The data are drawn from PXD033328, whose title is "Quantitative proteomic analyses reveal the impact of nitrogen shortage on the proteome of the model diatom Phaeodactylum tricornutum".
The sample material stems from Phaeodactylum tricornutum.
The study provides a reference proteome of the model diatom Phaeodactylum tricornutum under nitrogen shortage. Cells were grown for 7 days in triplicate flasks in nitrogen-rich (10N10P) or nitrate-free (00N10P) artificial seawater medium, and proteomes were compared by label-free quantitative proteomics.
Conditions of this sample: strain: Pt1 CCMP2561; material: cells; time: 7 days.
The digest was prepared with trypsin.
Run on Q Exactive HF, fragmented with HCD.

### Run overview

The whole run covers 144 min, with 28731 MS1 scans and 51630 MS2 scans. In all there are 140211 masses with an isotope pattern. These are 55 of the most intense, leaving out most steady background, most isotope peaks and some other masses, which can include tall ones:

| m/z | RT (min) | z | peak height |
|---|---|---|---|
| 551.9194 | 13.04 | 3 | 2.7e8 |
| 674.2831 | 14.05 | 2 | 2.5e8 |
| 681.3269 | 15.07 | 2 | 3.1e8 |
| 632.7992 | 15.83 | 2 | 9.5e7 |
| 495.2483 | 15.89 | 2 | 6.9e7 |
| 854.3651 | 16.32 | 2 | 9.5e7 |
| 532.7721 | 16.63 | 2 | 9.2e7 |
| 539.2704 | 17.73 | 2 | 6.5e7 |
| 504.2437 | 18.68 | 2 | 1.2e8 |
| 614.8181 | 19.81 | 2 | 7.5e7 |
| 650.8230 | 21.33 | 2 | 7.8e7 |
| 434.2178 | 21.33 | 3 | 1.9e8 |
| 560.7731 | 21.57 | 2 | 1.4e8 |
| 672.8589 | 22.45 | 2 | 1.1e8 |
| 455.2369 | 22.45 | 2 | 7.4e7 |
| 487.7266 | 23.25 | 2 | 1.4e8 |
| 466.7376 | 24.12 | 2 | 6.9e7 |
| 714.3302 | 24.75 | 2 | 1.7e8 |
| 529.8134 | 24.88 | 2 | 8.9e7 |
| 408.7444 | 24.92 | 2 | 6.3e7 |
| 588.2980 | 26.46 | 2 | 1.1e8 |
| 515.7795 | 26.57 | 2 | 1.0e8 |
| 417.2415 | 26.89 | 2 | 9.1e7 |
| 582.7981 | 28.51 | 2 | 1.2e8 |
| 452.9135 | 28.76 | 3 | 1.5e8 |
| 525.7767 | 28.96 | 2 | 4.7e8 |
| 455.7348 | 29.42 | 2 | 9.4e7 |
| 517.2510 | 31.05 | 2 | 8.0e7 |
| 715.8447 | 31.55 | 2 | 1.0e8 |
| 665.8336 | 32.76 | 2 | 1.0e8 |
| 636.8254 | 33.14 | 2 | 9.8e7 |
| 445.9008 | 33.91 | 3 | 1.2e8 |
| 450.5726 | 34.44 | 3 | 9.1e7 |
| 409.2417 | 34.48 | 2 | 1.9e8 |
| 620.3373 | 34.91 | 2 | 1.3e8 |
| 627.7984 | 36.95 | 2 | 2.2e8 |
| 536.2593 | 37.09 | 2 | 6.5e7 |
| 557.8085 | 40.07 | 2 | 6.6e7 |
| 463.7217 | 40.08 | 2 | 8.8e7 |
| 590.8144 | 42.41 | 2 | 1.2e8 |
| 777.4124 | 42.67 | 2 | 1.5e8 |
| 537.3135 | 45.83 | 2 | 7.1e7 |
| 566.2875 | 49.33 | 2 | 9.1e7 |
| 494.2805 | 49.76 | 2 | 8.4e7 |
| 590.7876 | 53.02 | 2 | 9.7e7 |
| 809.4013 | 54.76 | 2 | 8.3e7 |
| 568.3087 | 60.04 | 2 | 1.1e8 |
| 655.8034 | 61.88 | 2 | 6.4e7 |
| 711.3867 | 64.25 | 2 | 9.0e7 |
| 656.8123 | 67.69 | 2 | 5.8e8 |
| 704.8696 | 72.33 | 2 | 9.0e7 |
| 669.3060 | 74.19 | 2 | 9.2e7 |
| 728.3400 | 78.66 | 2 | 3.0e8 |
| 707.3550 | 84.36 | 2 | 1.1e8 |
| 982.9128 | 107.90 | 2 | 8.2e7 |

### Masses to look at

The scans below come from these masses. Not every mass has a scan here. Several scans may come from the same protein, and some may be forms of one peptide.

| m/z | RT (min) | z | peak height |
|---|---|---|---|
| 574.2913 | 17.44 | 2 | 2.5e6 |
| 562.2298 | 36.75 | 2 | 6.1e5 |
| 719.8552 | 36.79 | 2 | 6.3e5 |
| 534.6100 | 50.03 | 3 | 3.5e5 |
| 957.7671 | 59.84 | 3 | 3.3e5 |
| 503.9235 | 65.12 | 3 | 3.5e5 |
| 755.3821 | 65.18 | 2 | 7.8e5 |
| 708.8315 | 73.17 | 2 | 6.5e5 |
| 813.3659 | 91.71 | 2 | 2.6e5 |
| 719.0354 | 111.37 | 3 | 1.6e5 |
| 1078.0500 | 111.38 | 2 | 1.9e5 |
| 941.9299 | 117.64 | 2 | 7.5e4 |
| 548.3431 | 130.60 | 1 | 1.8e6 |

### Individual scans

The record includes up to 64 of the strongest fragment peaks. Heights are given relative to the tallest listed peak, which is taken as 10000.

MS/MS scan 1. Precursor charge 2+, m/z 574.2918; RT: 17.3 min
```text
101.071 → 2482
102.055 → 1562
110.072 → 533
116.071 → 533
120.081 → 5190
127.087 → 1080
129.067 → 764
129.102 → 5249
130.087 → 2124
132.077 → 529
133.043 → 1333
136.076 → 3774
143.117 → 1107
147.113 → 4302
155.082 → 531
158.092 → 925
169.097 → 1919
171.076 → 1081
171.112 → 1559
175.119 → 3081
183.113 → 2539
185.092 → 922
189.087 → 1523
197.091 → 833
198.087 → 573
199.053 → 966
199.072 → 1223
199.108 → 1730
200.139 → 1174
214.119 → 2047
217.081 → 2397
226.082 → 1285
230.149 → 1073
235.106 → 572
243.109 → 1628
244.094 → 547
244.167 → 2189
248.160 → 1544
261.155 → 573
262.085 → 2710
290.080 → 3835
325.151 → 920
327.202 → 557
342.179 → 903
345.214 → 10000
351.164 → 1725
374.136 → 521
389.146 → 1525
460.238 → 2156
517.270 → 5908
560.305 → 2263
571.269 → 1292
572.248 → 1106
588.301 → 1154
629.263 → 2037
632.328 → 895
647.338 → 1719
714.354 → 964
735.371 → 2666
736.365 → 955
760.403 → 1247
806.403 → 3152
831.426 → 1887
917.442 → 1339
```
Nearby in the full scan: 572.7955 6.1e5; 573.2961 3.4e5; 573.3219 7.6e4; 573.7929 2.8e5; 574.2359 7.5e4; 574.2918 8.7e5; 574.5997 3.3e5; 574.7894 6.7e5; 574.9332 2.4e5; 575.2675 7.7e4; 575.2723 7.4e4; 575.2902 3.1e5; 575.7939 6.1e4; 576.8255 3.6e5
Proposed peptide: VNQAFQDPTK, probability 99%
What each peak is:
ion	m/z
y1	147.113
y2	248.160
y3	345.214
y4	460.238
y5	588.301
y6	735.371
y7	806.403
b2	214.119
b3	342.179
y1-18	129.102
y1-17	130.087
y2-18	230.149
y3-18	327.202
y5-17	571.269
y8-17	917.442
b2-17	197.091
b3-17	325.151
imm. Q	101.071
imm. F	120.081

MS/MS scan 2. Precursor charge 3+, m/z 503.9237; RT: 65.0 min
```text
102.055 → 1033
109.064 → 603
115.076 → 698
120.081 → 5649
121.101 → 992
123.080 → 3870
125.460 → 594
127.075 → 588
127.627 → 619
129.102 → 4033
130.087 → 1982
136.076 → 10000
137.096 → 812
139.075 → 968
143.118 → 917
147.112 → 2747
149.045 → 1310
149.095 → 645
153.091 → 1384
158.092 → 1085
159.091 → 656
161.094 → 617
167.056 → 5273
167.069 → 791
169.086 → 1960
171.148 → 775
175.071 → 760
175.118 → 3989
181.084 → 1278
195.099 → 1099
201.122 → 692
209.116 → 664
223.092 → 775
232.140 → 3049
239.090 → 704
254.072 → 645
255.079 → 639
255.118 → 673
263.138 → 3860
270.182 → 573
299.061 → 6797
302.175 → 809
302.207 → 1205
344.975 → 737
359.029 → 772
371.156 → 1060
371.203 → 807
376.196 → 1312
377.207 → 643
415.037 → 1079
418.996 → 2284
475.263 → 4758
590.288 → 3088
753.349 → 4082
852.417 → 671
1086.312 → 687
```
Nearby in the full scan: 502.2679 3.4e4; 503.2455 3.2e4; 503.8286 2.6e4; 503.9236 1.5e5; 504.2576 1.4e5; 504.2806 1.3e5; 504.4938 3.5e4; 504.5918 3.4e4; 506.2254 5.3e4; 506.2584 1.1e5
Proposed peptide: DSSVAVVVYDVSNR, probability 90%
What each peak is:
ion	m/z
y1	175.118
y3	376.196
y4	475.263
y5	590.288
y6	753.349
y7	852.417
y1-17	158.092
b4-18	371.156
a2	175.071
VAV internal	270.182
imm. Y	136.076

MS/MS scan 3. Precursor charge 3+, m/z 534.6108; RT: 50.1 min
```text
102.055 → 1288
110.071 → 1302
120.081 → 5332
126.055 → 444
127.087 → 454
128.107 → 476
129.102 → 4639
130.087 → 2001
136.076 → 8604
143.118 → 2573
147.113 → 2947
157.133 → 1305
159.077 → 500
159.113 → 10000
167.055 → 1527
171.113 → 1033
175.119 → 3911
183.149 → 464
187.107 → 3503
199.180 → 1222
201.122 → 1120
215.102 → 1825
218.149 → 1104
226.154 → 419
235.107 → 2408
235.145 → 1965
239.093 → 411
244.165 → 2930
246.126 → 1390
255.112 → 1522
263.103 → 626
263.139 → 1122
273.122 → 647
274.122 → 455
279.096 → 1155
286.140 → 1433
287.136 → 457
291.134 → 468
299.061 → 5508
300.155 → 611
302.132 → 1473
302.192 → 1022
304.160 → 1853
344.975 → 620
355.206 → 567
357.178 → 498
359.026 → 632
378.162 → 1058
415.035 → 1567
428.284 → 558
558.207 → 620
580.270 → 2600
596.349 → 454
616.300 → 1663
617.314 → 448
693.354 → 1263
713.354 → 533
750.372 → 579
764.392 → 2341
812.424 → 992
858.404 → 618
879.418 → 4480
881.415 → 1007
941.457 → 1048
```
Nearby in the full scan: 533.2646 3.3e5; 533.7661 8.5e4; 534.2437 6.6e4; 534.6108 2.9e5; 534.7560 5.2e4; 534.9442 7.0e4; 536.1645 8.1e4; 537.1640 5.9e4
Proposed peptide: VYDVAIESELQHAK, probability 99%
What each peak is:
ion	m/z
y1	147.113
y2	218.149
y3	355.206
y5	596.349
y7	812.424
y8	941.457
b2	263.139
b3	378.162
y1-18	129.102
y1-17	130.087
y2-17	201.122
a2	235.145
DVA internal	286.140
imm. E	102.055
imm. H	110.071
imm. Y	136.076

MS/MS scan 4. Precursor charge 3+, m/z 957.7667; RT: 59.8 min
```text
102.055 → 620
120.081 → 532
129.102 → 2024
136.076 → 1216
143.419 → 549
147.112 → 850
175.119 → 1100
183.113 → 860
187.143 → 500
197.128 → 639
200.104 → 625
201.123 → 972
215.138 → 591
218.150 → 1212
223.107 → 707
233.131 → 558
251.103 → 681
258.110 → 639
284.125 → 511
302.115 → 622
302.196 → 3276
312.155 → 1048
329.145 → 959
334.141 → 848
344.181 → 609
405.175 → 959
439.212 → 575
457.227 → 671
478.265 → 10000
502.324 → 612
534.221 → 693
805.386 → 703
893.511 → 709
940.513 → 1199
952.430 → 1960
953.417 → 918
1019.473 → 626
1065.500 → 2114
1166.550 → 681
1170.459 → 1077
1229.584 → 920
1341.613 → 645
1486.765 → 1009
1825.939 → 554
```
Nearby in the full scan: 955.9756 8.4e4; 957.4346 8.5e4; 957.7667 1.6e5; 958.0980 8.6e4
Proposed peptide: LSEEDQERIEEQM(ox)ATLEETDPYAK selected as M+1, probability 85%; else anything else, probability 15%
What each peak is:
ion	m/z
y1	147.112
y2	218.150
y4	478.265
y8	952.430
y9	1065.500
y10	1166.550
b2	201.123
b10	1229.584
y1-18	129.102
y7-18	805.386
b2-18	183.113
b3-18	312.155
TL-28 internal	187.143
TL-18 internal	197.128
TL internal	215.138
QE internal	258.110
TLE internal	344.181
imm. E	102.055
imm. Y	136.076

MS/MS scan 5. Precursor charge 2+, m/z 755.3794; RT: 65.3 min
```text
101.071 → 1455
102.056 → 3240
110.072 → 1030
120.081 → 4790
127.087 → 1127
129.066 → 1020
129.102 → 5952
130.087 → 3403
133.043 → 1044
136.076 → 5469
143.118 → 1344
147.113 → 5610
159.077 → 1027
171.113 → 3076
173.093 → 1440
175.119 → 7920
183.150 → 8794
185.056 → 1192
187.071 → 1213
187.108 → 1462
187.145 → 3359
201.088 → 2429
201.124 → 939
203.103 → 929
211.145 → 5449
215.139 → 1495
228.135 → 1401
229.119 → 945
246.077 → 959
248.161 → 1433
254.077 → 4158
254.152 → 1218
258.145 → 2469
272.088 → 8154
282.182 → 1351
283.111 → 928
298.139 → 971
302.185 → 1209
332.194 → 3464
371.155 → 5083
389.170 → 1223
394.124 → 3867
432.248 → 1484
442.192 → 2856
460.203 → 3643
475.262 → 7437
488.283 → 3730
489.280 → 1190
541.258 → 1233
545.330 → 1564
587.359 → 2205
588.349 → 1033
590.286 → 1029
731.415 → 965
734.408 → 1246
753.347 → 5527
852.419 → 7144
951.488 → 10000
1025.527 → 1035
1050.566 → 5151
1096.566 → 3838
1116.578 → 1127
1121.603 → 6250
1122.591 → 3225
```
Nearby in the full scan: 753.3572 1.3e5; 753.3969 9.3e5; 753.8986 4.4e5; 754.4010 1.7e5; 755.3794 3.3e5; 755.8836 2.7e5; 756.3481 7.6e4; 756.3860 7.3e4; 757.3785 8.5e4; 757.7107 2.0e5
Same neutral mass as scan 2, at another charge and at about the same time. Shared peaks include scan 2's y1, y4, y5, y6 and y7.
Proposed peptide: DSSVAVVVYDVSNR, probability 99%
What each peak is:
ion	m/z
y1	175.119
y4	475.262
y5	590.286
y6	753.347
y7	852.419
y8	951.488
y9	1050.566
y10	1121.603
b4	389.170
b5	460.203
b2-18	185.056
b3-18	272.088
b4-18	371.155
b5-18	442.192
b6-18	541.258
VA-28 internal	143.118
VA internal	171.113
SV internal	187.108
SVA internal	258.145
imm. Y	136.076

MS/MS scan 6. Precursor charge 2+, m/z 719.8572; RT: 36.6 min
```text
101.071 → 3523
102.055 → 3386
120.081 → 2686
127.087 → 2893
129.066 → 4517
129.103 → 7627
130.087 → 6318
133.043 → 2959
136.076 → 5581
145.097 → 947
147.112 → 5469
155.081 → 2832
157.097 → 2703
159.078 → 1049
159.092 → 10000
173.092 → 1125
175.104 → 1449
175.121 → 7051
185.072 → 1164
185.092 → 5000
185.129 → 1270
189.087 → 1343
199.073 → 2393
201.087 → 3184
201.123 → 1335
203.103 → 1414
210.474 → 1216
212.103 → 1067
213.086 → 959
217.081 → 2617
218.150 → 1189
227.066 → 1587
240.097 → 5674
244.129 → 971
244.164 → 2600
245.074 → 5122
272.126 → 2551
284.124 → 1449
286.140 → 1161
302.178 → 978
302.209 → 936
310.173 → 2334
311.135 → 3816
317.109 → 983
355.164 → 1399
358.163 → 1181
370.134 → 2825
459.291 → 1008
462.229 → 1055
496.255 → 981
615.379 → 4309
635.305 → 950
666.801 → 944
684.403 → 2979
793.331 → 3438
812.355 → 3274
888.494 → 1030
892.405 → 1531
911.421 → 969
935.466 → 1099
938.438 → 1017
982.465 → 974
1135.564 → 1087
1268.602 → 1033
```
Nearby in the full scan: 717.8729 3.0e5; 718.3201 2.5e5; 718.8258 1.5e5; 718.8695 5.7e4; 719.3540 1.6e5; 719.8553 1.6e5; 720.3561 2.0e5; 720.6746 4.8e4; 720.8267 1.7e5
Proposed peptide: TTTSC(cam)C(cam)LGVQLAK, probability 99%
What each peak is:
ion	m/z
y1	147.112
y2	218.150
y4	459.291
y6	615.379
y8	888.494
y10	1135.564
b2	203.103
y1-18	129.103
y1-17	130.087
y2-17	201.123
b2-18	185.092
b3-18	286.140
a2	175.104
imm. Q	101.071
imm. C(cam)	133.043
Apparently also in the isolation window: EQAEAVSNDWYK, charge 2, m/z 720.33; its peaks: y2 310.173, y3 496.255, y6 812.355, y7 911.421, y8 982.465

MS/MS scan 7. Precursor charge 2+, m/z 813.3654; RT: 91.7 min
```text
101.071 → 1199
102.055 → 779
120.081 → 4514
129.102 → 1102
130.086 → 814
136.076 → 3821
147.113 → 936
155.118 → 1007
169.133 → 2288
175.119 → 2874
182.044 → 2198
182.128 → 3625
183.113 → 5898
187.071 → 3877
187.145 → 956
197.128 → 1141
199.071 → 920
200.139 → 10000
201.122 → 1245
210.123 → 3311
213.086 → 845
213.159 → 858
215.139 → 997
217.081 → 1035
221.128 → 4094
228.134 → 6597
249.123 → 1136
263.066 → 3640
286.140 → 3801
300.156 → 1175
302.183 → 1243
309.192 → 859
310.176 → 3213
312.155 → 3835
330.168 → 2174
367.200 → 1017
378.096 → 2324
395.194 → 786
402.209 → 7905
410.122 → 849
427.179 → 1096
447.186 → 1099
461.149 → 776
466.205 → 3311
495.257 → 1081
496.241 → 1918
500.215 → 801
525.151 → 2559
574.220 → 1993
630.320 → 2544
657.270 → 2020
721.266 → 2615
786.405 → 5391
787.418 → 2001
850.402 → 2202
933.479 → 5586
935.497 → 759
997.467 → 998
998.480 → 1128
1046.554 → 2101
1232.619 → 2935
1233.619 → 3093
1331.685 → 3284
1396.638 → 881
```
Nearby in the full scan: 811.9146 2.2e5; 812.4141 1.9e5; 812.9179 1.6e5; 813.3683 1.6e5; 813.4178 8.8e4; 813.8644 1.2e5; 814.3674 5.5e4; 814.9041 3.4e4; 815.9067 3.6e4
Proposed peptide: TFSELLVDPVDM(ox)DE, probability 90%
What each peak is:
ion	m/z
y3	410.122
y4	525.151
y6	721.266
b2	249.123
y4-64	461.149
y6-64	657.270
b4-18	447.186
a2	221.128
imm. E	102.055
imm. F	120.081

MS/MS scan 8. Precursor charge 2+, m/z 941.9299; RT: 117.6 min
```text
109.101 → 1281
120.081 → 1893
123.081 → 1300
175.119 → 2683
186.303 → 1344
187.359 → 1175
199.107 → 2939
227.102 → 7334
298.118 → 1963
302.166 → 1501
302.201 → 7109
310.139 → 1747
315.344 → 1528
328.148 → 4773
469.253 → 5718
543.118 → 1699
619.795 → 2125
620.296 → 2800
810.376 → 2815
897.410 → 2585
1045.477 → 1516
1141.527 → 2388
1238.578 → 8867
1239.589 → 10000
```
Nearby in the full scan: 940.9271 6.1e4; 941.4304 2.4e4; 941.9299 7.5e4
Proposed peptide: no peptide assigned

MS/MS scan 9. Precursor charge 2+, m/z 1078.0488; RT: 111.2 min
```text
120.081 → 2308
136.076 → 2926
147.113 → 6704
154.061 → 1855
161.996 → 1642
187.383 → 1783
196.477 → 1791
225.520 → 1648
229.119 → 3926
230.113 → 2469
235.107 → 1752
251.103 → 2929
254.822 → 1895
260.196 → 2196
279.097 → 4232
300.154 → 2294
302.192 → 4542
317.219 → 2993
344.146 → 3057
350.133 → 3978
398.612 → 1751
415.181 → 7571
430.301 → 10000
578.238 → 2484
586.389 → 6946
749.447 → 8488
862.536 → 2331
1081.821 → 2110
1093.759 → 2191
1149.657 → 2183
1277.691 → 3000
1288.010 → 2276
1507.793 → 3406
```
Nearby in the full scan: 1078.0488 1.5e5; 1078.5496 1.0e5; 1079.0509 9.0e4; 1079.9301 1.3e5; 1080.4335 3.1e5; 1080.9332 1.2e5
Proposed peptide: ADIDYATQEANTIYGVLGIK, probability 99%
What each peak is:
ion	m/z
y1	147.113
y2	260.196
y3	317.219
y4	430.301
y6	586.389
y7	749.447
y8	862.536
y12	1277.691
b3	300.154
b4	415.181
b5	578.238
DI internal	229.119
TQ internal	230.113
YA internal	235.107
DY-28 internal	251.103
DY internal	279.097
DID internal	344.146
DYA internal	350.133
imm. Y	136.076

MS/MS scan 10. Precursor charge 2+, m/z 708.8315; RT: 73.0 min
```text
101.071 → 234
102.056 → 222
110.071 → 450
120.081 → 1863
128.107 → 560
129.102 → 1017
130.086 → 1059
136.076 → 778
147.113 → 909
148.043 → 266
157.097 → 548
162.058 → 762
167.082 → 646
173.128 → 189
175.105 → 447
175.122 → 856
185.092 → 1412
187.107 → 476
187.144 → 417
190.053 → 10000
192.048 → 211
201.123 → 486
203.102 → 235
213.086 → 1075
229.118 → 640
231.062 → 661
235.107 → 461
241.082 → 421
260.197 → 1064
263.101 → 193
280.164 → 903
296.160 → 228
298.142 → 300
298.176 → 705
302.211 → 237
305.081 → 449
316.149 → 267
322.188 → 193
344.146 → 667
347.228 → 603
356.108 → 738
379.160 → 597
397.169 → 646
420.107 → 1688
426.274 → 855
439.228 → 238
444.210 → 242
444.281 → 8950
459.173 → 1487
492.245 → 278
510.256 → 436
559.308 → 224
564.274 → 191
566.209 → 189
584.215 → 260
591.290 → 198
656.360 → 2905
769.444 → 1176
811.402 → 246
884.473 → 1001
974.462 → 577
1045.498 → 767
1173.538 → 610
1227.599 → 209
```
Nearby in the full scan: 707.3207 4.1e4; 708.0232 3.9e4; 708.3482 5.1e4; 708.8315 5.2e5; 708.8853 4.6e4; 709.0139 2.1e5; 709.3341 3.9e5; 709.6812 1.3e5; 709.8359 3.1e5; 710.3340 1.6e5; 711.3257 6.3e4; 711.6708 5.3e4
Proposed peptide: (ac)-M(ox)DDLDLPDPSLK, probability 99%
What each peak is:
ion	m/z
y1	147.113
y2	260.197
y3	347.228
y4	444.281
y5	559.308
y6	656.360
y7	769.444
y8	884.473
y11	1227.599
b1	190.053
b2	305.081
b3	420.107
y1-18	129.102
y1-17	130.086
y4-18	426.274
b2-64	241.082
b3-64	356.108
b5-64	584.215
a1	162.058
PS-28 internal	157.097
PS-18 internal	167.082
SL-28 internal	173.128
PS internal	185.092
SL internal	201.123
PD internal	213.086
DL internal	229.118
DD internal	231.062
PSL-18 internal	280.164
PSL internal	298.176
DDL internal	344.146
PDPS internal	397.169
DDLD internal	459.173
PDPSL internal	510.256

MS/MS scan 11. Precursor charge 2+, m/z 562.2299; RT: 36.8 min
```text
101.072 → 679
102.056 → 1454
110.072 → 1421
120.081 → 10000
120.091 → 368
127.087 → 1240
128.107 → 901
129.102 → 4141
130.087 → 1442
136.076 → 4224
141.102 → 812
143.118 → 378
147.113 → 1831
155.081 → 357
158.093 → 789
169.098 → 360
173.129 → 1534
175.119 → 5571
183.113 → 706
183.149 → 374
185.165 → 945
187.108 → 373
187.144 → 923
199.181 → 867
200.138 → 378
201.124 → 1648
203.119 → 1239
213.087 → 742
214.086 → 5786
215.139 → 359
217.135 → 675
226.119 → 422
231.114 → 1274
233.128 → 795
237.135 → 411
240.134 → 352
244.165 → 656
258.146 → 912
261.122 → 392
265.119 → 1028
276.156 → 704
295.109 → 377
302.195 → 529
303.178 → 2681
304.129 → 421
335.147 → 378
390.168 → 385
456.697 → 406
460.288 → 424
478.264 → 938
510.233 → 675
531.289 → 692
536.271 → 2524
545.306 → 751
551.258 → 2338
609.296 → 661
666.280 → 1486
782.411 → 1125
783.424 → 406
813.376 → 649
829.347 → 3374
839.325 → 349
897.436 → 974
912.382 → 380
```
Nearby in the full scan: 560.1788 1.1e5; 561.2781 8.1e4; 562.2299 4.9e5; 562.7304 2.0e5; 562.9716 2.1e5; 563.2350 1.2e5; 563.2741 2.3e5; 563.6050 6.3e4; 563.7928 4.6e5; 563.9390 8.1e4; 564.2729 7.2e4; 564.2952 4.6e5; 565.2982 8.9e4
Proposed peptide: FM(ox)YDNFDR, probability 98%
What each peak is:
ion	m/z
y1	175.119
y4	551.258
y5	666.280
y6	829.347
b2	295.109
y1-17	158.093
y7-64	912.382
b2-64	231.114
imm. F	120.081
imm. Y	136.076

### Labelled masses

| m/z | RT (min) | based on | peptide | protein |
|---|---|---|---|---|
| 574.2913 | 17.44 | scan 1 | VNQAFQDPTK | ATPase ASNA1 homolog (B7G933) |
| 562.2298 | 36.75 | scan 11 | FM(ox)YDNFDR | Uncharacterized protein (A0A8J9SFN4) |
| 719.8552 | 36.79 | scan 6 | TTTSC(cam)C(cam)LGVQLAK | ATPase ASNA1 homolog (B7G933) |
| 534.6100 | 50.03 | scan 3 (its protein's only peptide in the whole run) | VYDVAIESELQHAK | Uncharacterized protein (A0A8J9X3H1) (rests on one peptide) |
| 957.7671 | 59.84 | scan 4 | LSEEDQERIEEQM(ox)ATLEETDPYAK selected as M+1 | Cytochrome b5 heme-binding domain-containing protein (A0A8J9TLS5) |
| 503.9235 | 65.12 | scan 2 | DSSVAVVVYDVSNR | Uncharacterized protein (A0A8J9SFN4) |
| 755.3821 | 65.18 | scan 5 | DSSVAVVVYDVSNR | Uncharacterized protein (A0A8J9SFN4) |
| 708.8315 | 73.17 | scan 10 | (ac)-M(ox)DDLDLPDPSLK | ATPase ASNA1 homolog (B7G933) |
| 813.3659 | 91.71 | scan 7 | TFSELLVDPVDM(ox)DE | ATPase ASNA1 homolog (B7G933) |
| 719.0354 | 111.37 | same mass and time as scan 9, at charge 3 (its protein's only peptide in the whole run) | ADIDYATQEANTIYGVLGIK | rps3 (rests on one peptide) |
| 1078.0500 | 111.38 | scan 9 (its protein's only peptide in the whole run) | ADIDYATQEANTIYGVLGIK | rps3 (rests on one peptide) |
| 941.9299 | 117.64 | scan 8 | not assigned | - |
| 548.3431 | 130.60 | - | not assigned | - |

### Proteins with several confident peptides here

- Scans 1, 6, 7 and 10: 4 peptides of ATPase ASNA1 homolog (PHATRDRAFT_22896, B7G933). These scans cover residues 1-12, 34-46, 214-223 and 336-349 of its 349 residues.
- Scans 2, 5 and 11: 2 peptides of Uncharacterized protein (PTTT1_LOCUS41181, A0A8J9SFN4). These scans cover residues 53-60 and 105-118 of its 236 residues.